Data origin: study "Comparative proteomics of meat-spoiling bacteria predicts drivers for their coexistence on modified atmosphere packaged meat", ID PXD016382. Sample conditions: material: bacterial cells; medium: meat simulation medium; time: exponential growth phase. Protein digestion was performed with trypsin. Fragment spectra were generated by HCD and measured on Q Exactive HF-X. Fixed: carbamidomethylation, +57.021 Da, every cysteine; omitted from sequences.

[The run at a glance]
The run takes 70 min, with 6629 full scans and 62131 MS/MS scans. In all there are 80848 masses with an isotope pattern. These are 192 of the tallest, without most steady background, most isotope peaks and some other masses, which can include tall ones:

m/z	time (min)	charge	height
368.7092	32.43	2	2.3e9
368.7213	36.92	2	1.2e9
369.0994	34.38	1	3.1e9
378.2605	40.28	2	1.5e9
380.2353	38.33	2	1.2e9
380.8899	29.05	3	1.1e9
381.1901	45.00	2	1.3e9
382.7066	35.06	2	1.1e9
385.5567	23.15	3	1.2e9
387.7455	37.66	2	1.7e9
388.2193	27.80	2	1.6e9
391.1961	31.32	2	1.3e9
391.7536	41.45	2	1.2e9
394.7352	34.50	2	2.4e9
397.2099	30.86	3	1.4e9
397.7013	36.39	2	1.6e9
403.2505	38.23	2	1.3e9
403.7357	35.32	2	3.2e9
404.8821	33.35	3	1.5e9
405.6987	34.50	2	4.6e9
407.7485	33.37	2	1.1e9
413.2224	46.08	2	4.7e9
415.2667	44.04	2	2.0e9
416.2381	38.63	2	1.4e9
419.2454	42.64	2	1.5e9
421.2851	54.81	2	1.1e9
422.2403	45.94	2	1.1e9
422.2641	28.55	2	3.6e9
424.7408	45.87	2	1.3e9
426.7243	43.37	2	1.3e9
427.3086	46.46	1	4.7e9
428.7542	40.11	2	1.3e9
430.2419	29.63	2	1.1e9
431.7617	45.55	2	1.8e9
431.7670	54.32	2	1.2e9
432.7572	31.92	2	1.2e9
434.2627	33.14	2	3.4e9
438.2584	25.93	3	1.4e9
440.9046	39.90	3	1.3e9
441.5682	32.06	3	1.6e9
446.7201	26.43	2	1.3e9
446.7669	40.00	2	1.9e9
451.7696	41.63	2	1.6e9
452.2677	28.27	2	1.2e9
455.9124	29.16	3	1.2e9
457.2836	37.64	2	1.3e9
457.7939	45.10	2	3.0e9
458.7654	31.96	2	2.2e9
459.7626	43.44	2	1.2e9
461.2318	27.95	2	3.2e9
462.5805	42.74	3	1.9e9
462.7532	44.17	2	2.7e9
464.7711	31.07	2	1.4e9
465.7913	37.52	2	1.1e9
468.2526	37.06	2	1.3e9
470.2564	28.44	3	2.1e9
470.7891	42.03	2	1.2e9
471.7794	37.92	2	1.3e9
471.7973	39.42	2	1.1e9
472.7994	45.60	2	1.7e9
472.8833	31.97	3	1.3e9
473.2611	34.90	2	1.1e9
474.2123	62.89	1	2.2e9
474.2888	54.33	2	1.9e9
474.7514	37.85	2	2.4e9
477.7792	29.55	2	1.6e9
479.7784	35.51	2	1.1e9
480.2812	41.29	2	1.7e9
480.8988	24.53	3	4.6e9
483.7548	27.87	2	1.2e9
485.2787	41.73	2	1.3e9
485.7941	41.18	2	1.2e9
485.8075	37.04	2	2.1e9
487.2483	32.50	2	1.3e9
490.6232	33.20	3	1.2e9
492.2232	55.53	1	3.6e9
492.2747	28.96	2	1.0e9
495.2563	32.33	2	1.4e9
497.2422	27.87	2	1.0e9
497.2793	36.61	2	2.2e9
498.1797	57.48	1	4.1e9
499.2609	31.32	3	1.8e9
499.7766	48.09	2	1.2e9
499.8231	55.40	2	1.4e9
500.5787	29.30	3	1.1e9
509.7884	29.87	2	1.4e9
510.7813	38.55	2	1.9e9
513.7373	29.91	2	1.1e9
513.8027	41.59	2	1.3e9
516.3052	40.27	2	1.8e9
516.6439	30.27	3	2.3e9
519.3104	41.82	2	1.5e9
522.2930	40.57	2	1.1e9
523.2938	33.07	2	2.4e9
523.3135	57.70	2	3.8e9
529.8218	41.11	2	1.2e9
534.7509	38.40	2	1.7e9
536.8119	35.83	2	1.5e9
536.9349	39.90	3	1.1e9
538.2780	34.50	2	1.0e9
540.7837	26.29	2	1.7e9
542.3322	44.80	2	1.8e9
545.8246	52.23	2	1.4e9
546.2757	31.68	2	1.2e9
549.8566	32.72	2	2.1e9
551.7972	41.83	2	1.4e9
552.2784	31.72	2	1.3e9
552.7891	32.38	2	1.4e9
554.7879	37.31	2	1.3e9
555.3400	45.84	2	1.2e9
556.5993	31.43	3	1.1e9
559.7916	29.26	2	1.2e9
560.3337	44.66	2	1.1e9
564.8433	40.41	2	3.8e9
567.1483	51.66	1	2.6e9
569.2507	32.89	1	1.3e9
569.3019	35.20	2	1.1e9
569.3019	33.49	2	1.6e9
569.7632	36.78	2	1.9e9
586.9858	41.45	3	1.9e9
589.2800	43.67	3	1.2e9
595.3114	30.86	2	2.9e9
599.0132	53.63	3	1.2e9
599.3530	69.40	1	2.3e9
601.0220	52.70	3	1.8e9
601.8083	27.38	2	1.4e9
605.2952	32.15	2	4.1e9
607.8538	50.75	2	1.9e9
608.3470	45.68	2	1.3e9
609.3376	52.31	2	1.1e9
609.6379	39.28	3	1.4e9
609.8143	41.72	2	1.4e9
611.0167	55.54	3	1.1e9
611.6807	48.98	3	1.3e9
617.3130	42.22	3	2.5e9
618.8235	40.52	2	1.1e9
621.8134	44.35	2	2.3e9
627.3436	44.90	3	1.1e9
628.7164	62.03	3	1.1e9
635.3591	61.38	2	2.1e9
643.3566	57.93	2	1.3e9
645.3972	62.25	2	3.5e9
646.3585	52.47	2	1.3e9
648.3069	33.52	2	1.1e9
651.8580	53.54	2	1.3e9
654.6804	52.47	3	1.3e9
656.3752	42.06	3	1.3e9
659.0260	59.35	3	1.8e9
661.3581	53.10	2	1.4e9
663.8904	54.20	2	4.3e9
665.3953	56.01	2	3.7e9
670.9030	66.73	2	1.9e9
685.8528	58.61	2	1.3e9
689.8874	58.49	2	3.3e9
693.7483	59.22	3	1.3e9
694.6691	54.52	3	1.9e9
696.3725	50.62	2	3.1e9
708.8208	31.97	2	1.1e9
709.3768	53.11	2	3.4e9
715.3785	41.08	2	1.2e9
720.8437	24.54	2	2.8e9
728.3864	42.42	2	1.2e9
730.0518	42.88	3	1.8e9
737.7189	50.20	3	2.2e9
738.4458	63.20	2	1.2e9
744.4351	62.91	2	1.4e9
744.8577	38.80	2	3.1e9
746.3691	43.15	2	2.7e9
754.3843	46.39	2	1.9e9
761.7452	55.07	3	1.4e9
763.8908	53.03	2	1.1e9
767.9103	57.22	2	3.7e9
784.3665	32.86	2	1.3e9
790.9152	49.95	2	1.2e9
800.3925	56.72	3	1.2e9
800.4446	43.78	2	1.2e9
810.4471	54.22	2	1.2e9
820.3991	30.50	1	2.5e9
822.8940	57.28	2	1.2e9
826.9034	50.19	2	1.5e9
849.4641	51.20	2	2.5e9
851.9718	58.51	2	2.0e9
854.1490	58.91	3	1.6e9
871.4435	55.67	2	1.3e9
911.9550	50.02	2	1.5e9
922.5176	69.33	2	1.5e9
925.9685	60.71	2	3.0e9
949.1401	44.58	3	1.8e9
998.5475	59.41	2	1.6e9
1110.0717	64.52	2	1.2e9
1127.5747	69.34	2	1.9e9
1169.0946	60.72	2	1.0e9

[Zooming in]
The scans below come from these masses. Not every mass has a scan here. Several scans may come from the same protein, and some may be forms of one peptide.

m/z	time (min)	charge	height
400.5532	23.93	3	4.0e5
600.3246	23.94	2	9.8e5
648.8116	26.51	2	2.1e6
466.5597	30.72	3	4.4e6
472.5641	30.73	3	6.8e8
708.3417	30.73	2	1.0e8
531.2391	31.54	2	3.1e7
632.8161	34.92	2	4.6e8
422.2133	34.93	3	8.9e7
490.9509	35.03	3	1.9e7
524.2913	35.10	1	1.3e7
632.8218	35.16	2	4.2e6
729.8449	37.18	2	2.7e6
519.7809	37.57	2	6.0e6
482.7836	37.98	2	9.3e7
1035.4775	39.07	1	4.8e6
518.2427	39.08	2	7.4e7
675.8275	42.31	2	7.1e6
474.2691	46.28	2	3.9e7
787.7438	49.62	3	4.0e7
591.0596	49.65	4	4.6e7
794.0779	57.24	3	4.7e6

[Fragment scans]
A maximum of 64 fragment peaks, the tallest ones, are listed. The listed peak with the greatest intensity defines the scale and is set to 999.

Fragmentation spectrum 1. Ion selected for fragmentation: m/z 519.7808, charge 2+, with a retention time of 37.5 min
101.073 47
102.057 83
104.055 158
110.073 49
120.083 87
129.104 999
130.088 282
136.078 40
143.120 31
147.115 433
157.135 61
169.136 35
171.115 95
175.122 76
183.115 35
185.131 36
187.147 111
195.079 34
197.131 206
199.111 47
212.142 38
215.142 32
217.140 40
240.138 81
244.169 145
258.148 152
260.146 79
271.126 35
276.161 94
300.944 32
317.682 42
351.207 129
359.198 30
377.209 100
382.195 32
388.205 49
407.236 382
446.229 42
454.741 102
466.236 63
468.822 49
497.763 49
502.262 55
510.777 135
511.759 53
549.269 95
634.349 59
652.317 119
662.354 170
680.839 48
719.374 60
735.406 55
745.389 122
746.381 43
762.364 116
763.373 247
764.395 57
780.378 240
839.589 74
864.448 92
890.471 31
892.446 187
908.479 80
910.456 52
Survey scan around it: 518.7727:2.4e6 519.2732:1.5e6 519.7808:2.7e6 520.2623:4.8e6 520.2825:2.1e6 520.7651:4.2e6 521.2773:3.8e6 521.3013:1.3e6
Rank 1: MRNFLTEK
P(correct): 98%
Competing matches: none
What each peak is:
mz,ion
147.12,y1
276.16,y2
377.21,y3
549.27,b4
662.35,b5
892.45,b7
129.10,y1-18
130.09,y1-17
258.15,y2-18
359.20,y3-18
271.13,b2-17
745.39,b6-18
746.38,b6-17
864.45,a7
510.78,prec-18(2+)
102.06,imm E
104.06,imm M
120.08,imm F

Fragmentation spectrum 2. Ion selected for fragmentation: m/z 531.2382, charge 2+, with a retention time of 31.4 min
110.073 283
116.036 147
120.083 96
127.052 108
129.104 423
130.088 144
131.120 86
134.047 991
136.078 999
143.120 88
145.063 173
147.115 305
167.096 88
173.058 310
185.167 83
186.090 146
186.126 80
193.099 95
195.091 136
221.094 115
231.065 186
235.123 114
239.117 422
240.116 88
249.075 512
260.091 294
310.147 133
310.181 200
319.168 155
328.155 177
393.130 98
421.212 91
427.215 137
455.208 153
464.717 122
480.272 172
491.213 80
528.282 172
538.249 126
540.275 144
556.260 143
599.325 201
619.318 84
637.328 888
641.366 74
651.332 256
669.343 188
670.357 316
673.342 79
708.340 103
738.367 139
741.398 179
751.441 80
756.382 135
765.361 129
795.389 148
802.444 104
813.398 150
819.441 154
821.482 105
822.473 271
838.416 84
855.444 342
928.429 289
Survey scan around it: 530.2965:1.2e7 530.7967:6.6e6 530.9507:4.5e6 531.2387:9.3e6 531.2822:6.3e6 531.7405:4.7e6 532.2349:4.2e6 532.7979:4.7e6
Rank 1: YGPHTLSGDD
P(correct): 99%
Competing matches: none
What each peak is:
mz,ion
134.05,y1
249.08,y2
393.13,y4
221.09,b2
455.21,b4
556.26,b5
669.34,b6
756.38,b7
813.40,b8
928.43,b9
464.72,b9(2+)
116.04,y1-18
231.07,y2-18
538.25,b5-18
651.33,b6-18
738.37,b7-18
795.39,b8-18
193.10,a2
427.22,a4
127.05,int SG-18
145.06,int SG
173.06,int GD
235.12,int PH
239.12,int HT
260.09,int SGD
110.07,imm H
136.08,imm Y

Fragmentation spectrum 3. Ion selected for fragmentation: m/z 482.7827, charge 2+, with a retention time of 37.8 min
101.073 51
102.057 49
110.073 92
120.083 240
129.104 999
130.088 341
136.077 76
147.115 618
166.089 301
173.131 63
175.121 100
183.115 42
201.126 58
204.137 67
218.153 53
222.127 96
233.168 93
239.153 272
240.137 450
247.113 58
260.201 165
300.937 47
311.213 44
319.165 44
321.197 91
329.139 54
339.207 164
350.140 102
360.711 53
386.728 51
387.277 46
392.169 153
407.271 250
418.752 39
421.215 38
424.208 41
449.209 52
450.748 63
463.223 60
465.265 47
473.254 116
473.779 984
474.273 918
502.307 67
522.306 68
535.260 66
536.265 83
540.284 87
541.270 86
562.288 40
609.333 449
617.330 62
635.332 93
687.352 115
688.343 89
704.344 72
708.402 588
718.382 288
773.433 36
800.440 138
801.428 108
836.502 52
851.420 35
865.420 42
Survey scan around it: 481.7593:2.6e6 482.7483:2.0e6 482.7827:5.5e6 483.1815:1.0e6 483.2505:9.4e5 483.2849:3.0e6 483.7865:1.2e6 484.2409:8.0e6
Rank 1: QKVSDFLK
P(correct): 99%
Competing matches: none
What each peak is:
mz,ion
147.12,y1
260.20,y2
407.27,y3
609.33,y5
708.40,y6
836.50,y7
418.75,y7(2+)
129.10,y1-18
130.09,y1-17
239.15,b2-18
240.14,b2-17
339.21,b3-17
540.28,b5-18
541.27,b5-17
687.35,b6-18
688.34,b6-17
800.44,b7-18
801.43,b7-17
101.07,a1
473.78,prec-18(2+)
474.27,prec-17(2+)
350.14,int SDF
449.21,int VSDF
463.22,int SDFL
120.08,imm F

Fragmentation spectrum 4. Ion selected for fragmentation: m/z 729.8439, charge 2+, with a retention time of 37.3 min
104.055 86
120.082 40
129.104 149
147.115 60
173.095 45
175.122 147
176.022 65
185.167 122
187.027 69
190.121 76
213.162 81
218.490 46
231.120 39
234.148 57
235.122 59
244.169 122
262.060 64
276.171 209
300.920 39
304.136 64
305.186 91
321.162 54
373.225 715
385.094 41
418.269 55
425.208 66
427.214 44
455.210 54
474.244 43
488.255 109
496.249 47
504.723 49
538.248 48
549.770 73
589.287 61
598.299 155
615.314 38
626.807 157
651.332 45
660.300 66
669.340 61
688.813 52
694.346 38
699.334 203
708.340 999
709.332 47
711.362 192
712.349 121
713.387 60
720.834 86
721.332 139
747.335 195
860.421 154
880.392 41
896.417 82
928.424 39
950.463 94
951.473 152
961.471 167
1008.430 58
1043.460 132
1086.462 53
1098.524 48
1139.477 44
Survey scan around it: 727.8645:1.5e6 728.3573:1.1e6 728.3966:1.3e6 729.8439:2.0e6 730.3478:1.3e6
Rank 1: [Carbamyl]-YGPHTLSGDDPTR
P(correct): 85%
Competing matches: another sequence or form, 15%
What each peak is:
mz,ion
175.12,y1
276.17,y2
373.23,y3
488.26,y4
660.30,y6
747.34,y7
860.42,y8
961.47,y9
1098.52,y10
549.77,y10(2+)
598.30,y11(2+)
626.81,y12(2+)
712.35,b6
1086.46,b10
589.29,y11-18(2+)
694.35,b6-18
720.83,prec-18(2+)
721.33,prec-17(2+)

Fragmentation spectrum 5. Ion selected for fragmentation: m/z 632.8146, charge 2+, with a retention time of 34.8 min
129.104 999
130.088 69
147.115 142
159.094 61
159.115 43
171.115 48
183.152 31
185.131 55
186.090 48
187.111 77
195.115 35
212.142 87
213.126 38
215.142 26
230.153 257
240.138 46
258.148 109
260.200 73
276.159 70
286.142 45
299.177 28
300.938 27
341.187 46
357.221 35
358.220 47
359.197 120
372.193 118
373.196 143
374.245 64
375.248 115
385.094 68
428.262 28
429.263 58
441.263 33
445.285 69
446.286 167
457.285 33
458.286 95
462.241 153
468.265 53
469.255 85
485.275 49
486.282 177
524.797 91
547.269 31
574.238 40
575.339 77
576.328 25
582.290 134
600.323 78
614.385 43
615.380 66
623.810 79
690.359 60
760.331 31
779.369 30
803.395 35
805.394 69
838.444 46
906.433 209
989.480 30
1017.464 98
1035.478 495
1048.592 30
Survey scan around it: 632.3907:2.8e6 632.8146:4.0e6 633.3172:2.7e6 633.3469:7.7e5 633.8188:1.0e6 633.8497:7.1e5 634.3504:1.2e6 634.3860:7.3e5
Rank 1: TKETDDIWEK
P(correct): 99%
Competing matches: none
What each peak is:
mz,ion
147.12,y1
276.16,y2
462.24,y3
690.36,y5
906.43,y7
1035.48,y8
582.29,y9(2+)
230.15,b2
359.20,b3
803.40,b7
989.48,b8
129.10,y1-18
130.09,y1-17
258.15,y2-18
1017.46,y8-18
212.14,b2-18
213.13,b2-17
341.19,b3-18
623.81,prec-18(2+)
159.09,imm W

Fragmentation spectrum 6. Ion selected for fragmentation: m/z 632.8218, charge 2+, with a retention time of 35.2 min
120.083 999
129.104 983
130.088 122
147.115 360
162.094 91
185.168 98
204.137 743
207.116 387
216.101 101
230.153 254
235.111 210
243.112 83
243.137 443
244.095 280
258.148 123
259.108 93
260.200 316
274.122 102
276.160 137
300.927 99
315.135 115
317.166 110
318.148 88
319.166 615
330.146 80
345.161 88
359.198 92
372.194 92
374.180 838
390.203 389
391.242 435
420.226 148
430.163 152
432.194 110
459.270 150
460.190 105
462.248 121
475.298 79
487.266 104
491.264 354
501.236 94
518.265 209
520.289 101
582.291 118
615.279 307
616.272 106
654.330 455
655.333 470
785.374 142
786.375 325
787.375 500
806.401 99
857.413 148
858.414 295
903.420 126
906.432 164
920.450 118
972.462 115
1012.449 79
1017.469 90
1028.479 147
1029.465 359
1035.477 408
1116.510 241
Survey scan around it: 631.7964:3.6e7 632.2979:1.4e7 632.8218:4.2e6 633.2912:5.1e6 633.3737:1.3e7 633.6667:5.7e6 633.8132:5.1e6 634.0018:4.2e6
The same precursor as scan 5 and at about the same time. Recurring here: that scan's b2, b3, y1, y2, y7, y8 and y9(2+).
Rank 1: TKETDDIWEK
P(correct): 90%
Competing matches: none
What each peak is:
mz,ion
147.12,y1
276.16,y2
906.43,y7
1035.48,y8
582.29,y9(2+)
230.15,b2
359.20,b3
129.10,y1-18
130.09,y1-17
258.15,y2-18
787.38,y6-18
1017.47,y8-18
785.37,b7-18

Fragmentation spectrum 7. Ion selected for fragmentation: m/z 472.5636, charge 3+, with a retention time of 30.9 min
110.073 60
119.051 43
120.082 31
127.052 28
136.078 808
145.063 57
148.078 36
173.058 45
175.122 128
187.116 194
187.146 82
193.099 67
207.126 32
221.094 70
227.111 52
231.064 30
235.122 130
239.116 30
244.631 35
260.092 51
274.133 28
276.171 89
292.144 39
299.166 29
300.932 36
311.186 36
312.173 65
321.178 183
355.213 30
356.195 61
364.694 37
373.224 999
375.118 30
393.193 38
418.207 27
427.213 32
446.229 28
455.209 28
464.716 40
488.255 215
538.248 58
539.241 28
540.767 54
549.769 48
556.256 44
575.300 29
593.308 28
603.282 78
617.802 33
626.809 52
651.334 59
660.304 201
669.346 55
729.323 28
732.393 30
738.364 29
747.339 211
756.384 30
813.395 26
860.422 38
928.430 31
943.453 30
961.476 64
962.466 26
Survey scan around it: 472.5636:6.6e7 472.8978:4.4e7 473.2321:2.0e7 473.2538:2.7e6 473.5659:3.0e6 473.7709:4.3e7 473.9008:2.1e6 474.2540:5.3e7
Against scan 4, this peptide measures about 43.00 Da lighter. Shared peaks include that scan's y3, y4, y6, y7, y8, y9, y10(2+) and y12(2+). Shifted by that mass: scan 4's b6 to 669.35.
Rank 1: YGPHTLSGDDPTR
P(correct): 99%
Competing matches: none
What each peak is:
mz,ion
175.12,y1
276.17,y2
373.22,y3
187.12,y3(2+)
488.26,y4
244.63,y4(2+)
603.28,y5
660.30,y6
747.34,y7
860.42,y8
961.48,y9
549.77,y10(2+)
626.81,y12(2+)
418.21,y12(3+)
221.09,b2
455.21,b4
556.26,b5
669.35,b6
756.38,b7
813.40,b8
928.43,b9
464.72,b9(2+)
355.21,y3-18
356.20,y3-17
729.32,y7-18
943.45,y9-18
540.77,y10-18(2+)
617.80,y12-18(2+)
538.25,b5-18
651.33,b6-18
738.36,b7-18
193.10,a2
427.21,a4
127.05,int SG-18
145.06,int SG
173.06,int GD
207.13,int PH-28
231.06,int DD
235.12,int PH
239.12,int HT
260.09,int SGD
292.14,int GPH
375.12,int SGDD
393.19,int GPHT
110.07,imm H
136.08,imm Y

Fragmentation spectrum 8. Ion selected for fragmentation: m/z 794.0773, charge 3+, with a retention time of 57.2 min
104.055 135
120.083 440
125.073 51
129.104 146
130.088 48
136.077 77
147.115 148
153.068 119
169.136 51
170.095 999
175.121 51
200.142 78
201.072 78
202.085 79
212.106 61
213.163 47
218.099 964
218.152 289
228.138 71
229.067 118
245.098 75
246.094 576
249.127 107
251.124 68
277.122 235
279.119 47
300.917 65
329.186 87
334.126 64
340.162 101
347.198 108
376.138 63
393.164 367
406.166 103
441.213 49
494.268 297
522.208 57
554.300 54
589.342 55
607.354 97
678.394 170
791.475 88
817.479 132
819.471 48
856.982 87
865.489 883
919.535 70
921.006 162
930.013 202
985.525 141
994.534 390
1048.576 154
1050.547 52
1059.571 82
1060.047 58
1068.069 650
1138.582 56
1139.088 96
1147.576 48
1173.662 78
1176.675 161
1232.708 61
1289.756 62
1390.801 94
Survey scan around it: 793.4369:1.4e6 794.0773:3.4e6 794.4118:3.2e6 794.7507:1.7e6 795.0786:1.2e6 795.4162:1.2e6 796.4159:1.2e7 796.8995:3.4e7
Rank 1: NMFEEPNQTIKEQIAIFEAK
P(correct): 50%
Competing matches: NMFEEPNQTLKEQIAIFEAK, 50%
What each peak is for the first candidate:
mz,ion
147.12,y1
218.15,y2
347.20,y3
494.27,y4
607.35,y5
678.39,y6
791.48,y7
919.54,y8
1048.58,y9
1176.68,y10
1289.76,y11
1390.80,y12
865.49,y15(2+)
930.01,y16(2+)
994.53,y17(2+)
1068.07,y18(2+)
246.09,b2
393.16,b3
522.21,b4
129.10,y1-18
130.09,y1-17
200.14,y2-18
329.19,y3-18
589.34,y5-18
856.98,y15-17(2+)
921.01,y16-18(2+)
985.53,y17-18(2+)
229.07,b2-17
376.14,b3-17
218.10,a2
212.11,int PN
249.13,int FE-28
251.12,int MF-28
277.12,int FE
279.12,int MF
406.17,int FEE
441.21,int PNQT
554.30,int PNQTI
104.06,imm M
120.08,imm F

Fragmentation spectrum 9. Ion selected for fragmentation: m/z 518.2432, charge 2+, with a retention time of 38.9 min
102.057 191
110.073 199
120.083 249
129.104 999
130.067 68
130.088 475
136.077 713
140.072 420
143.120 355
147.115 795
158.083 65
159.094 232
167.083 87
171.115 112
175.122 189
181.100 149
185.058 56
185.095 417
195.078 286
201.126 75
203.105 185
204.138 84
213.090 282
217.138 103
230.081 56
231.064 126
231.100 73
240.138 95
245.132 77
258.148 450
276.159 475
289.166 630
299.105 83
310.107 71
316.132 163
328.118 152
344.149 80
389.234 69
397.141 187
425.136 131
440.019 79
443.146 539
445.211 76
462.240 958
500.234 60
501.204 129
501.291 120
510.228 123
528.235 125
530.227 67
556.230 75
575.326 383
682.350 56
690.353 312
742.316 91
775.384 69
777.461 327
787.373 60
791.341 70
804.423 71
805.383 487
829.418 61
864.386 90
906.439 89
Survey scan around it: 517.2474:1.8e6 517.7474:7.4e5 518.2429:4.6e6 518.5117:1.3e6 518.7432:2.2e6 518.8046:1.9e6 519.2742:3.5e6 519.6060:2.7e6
Compared with scan 5, the neutral mass is about 229.14 Da lighter. Recurring here: scan 5's y1, y2, y3, y5 and y7.
Rank 1: ETDDIWEK
P(correct): 99%
Competing matches: none
What each peak is:
mz,ion
147.12,y1
276.16,y2
462.24,y3
575.33,y4
690.35,y5
805.38,y6
906.44,y7
231.10,b2
129.10,y1-18
130.09,y1-17
258.15,y2-18
445.21,y3-17
787.37,y6-18
213.09,b2-18
328.12,b3-18
443.15,b4-18
556.23,b5-18
742.32,b6-18
102.06,a1
203.11,a2
231.06,int DD
316.13,int WE
344.15,int DDI
159.09,imm W

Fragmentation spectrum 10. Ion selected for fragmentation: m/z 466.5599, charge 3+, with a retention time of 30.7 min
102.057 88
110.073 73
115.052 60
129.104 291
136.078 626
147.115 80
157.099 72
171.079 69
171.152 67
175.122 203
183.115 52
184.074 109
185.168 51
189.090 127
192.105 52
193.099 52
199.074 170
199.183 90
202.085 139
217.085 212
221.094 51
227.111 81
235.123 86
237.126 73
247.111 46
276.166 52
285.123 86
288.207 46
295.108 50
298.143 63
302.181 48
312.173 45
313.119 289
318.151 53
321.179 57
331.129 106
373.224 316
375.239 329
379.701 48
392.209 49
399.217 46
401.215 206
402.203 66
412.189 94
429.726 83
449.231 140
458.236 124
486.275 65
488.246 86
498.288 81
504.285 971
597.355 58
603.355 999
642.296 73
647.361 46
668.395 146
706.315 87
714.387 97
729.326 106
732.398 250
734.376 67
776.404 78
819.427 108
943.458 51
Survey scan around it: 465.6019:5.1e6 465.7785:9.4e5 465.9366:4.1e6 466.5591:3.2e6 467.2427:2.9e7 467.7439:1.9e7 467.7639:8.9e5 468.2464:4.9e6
Against scan 7, this peptide measures about 18.01 Da lighter. The peaks in common include that scan's b2, y1, y2, y3 and y4. Shifted by that mass: scan 7's y6 to 642.30, y7 to 729.33, y9 to 943.46.
Rank 1: YGPHTLSGD[Dehydrated]DPTR
P(correct): 55%
Competing matches: YGPHTLSGDD[Dehydrated]PTR, 10%; another sequence or form, 35%
What each peak is for the first candidate:
mz,ion
175.12,y1
276.17,y2
373.22,y3
488.25,y4
642.30,y6
729.33,y7
943.46,y9
221.09,b2
318.15,b3
193.10,a2
110.07,imm H
136.08,imm Y

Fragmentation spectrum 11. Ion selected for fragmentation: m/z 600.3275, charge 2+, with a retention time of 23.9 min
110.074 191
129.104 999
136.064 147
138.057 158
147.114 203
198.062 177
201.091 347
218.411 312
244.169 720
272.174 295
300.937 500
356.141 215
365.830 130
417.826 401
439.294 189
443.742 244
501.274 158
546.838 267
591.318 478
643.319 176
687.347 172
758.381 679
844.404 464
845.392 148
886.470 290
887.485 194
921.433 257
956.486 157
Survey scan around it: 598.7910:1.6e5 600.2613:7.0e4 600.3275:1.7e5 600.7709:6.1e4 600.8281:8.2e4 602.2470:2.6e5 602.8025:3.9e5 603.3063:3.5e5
Rank 1: EAIKAADQEPK
P(correct): 95%
Competing matches: none
What each peak is:
mz,ion
147.11,y1
244.17,y2
501.27,y4
687.35,y6
758.38,y7
886.47,y8
443.74,y8(2+)
201.09,b2
956.49,b9
129.10,y1-18
591.32,prec-18(2+)

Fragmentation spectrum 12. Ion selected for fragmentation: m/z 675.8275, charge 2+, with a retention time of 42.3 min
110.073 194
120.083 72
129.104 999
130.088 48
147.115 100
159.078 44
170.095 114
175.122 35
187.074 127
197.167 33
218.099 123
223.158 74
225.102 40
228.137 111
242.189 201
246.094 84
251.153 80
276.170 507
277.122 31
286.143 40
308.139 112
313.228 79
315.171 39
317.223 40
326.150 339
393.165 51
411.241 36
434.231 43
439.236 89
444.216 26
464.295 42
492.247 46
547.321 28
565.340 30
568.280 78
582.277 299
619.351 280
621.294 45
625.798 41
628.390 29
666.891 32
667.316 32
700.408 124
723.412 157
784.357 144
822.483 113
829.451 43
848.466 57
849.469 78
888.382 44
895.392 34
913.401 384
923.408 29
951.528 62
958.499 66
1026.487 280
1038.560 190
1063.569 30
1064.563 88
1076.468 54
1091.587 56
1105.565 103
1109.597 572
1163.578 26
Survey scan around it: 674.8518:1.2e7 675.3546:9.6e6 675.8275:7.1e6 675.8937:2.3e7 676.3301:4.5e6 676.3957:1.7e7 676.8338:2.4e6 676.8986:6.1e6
Rank 1: NMFEEPNQTIK
P(correct): 45%
Competing matches: NMFEEPNQTLK, 45%
What each peak is for the first candidate:
mz,ion
147.12,y1
700.41,y6
829.45,y7
958.50,y8
1105.57,y9
246.09,b2
393.17,b3
129.10,y1-18
130.09,y1-17
242.19,y2-18
218.10,a2
667.32,prec-17(2+)
120.08,imm F

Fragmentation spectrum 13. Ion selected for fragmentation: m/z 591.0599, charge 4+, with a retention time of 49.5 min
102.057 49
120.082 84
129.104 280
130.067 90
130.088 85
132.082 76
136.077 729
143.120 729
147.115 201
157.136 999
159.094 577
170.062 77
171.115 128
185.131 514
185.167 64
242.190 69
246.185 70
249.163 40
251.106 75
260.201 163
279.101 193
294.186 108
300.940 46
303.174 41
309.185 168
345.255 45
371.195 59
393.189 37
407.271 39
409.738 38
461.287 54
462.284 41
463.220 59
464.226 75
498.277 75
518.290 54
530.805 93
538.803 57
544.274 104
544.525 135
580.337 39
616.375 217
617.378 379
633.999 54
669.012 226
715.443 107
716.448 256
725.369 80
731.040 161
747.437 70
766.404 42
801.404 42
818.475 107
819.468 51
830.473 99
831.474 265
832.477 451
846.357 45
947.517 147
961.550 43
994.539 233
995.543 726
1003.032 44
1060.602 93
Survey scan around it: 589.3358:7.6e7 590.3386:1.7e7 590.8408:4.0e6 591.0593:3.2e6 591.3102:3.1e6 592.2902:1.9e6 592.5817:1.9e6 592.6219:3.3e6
Rank 1: GIWSEEKENEVIEATKEEIK
P(correct): 99%
Competing matches: none
What each peak is:
mz,ion
147.12,y1
260.20,y2
518.29,y4
747.44,y6
818.48,y7
409.74,y7(2+)
947.52,y8
1060.60,y9
530.81,y9(2+)
580.34,y10(2+)
766.40,y13(2+)
669.01,y17(3+)
731.04,y18(3+)
171.12,b2
129.10,y1-18
130.09,y1-17
242.19,y2-18
143.12,a2
102.06,imm E
159.09,imm W

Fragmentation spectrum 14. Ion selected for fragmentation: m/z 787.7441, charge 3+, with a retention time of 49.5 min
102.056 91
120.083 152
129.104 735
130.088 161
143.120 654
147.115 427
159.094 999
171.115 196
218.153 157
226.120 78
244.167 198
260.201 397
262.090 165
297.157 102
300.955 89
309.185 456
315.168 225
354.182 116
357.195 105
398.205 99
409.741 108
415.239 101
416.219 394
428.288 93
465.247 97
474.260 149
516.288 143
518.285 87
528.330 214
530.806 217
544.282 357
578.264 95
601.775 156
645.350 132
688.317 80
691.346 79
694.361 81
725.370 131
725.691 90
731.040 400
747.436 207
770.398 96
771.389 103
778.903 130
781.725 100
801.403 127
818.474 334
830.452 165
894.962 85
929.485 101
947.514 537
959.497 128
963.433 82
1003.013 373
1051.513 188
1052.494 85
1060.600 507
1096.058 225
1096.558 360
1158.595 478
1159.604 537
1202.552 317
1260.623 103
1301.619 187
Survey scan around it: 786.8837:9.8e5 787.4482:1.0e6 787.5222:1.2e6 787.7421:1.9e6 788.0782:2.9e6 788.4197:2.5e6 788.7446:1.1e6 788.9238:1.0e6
Same neutral mass as scan 13, at another charge and at about the same time. Recurring here: scan 13's y4, y6, y7, y7(2+), y8, y9, y9(2+) and y18(3+).
Rank 1: GIWSEEKENEVIEATKEEIK
P(correct): 99%
Competing matches: none
What each peak is:
mz,ion
147.12,y1
260.20,y2
518.29,y4
747.44,y6
818.47,y7
409.74,y7(2+)
947.51,y8
474.26,y8(2+)
1060.60,y9
530.81,y9(2+)
830.45,y14(2+)
894.96,y15(2+)
959.50,y16(2+)
1003.01,y17(2+)
1096.06,y18(2+)
731.04,y18(3+)
171.12,b2
357.20,b3
1202.55,b10
601.78,b10(2+)
1301.62,b11
1051.51,b18(2+)
129.10,y1-18
130.09,y1-17
143.12,a2
781.73,prec-18(3+)
102.06,imm E
159.09,imm W
1096.56,y18(2+) M+1

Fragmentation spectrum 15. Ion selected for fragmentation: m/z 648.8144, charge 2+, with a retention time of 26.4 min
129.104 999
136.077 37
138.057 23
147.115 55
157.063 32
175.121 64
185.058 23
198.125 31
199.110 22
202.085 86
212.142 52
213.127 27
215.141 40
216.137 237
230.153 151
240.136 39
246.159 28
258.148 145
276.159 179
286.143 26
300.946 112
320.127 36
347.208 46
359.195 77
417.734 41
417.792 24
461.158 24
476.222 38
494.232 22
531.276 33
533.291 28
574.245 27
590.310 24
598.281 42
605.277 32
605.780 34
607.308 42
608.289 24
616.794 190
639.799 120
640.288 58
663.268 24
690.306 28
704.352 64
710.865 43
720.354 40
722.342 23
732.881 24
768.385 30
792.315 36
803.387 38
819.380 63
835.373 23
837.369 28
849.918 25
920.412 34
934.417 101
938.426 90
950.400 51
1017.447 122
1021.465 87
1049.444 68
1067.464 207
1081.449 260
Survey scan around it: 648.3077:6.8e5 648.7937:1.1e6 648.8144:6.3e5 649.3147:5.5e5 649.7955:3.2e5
Compared with scan 6, the neutral mass is about 31.99 Da heavier. Shared peaks include scan 6's b2, b3, y1 and y2. Shifted by that mass, divided by the ion's charge: that scan's y7 to 938.43, y8 to 1067.46, y9(2+) to 598.28.
Rank 1: TKETDDIW[Dioxidation]EK
P(correct): 90%
Competing matches: none
What each peak is:
mz,ion
147.12,y1
276.16,y2
494.23,y3
607.31,y4
722.34,y5
837.37,y6
938.43,y7
1067.46,y8
598.28,y9(2+)
230.15,b2
359.20,b3
690.31,b6
803.39,b7
1021.47,b8
129.10,y1-18
258.15,y2-18
476.22,y3-18
920.41,y7-18
1049.44,y8-18
212.14,b2-18
213.13,b2-17
639.80,prec-18(2+)
640.29,prec-17(2+)
461.16,int ETDD

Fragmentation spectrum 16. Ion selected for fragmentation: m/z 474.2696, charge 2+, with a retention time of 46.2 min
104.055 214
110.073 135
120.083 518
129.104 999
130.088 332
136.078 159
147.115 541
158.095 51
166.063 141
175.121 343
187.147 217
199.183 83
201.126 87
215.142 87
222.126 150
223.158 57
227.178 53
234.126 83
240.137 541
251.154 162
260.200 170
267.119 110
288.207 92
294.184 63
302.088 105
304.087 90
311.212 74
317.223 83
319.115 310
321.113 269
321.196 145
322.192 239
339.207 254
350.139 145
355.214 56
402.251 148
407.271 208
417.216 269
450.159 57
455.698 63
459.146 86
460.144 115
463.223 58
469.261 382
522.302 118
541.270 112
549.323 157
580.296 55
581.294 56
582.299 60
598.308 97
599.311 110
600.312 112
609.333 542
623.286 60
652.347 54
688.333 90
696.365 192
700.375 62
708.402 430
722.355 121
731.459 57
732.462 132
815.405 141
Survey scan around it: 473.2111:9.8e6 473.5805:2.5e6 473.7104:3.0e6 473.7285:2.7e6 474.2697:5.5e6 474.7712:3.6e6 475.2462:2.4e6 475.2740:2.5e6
Relative to scan 3, the neutral mass is about 17.03 Da lighter. Recurring here: that scan's y1, y2, y3, y5 and y6.
Rank 1: [Gln->pyro-Glu]-QKVSDFLK
P(correct): 99%
Competing matches: none
What each peak is:
mz,ion
147.12,y1
260.20,y2
407.27,y3
522.30,y4
609.33,y5
708.40,y6
240.14,b2
339.21,b3
541.27,b5
688.33,b6
129.10,y1-18
130.09,y1-17
222.13,b2-18
321.20,b3-18
311.21,a3
350.14,int SDF
463.22,int SDFL
120.08,imm F

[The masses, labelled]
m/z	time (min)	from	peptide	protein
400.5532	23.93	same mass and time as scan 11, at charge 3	EAIKAADQEPK	pdhA
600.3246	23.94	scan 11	EAIKAADQEPK	pdhA
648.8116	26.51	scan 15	TKETDDIW[Dioxidation]EK	pdhA
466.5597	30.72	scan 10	YGPHTLSGD[Dehydrated]DPTR (uncertain)	pdhA, if the peptide is right
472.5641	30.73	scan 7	YGPHTLSGDDPTR	pdhA
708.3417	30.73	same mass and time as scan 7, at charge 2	YGPHTLSGDDPTR	pdhA
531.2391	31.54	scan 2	YGPHTLSGDD	pdhA
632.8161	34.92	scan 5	TKETDDIWEK	pdhA
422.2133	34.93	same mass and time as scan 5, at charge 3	TKETDDIWEK	pdhA
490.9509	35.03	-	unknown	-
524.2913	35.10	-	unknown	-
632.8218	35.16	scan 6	TKETDDIWEK	pdhA
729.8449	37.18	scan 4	[Carbamyl]-YGPHTLSGDDPTR	pdhA
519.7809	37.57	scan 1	MRNFLTEK	pdhA
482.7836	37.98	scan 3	QKVSDFLK	pdhA
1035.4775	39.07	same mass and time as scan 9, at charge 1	ETDDIWEK	pdhA
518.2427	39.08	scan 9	ETDDIWEK	pdhA
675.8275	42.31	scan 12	NMFEEPNQTIK (I or L uncertain)	pdhA
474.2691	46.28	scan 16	[Gln->pyro-Glu]-QKVSDFLK	pdhA
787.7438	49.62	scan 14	GIWSEEKENEVIEATKEEIK	pdhA
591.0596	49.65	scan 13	GIWSEEKENEVIEATKEEIK	pdhA
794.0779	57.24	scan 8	NMFEEPNQTIKEQIAIFEAK (I or L uncertain)	pdhA

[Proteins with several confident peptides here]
- Scans 1, 2, 3, 4, 5, 6, 7, 8, 9, 11, 12, 13, 14, 15 and 16: 10 peptides of Pyruvate dehydrogenase E1 component subunit alpha (pdhA, A0AAW9K911). These scans cover residues 270-282, 285-294 and 301-367 of its 370 residues. Scan 10 may belong here too.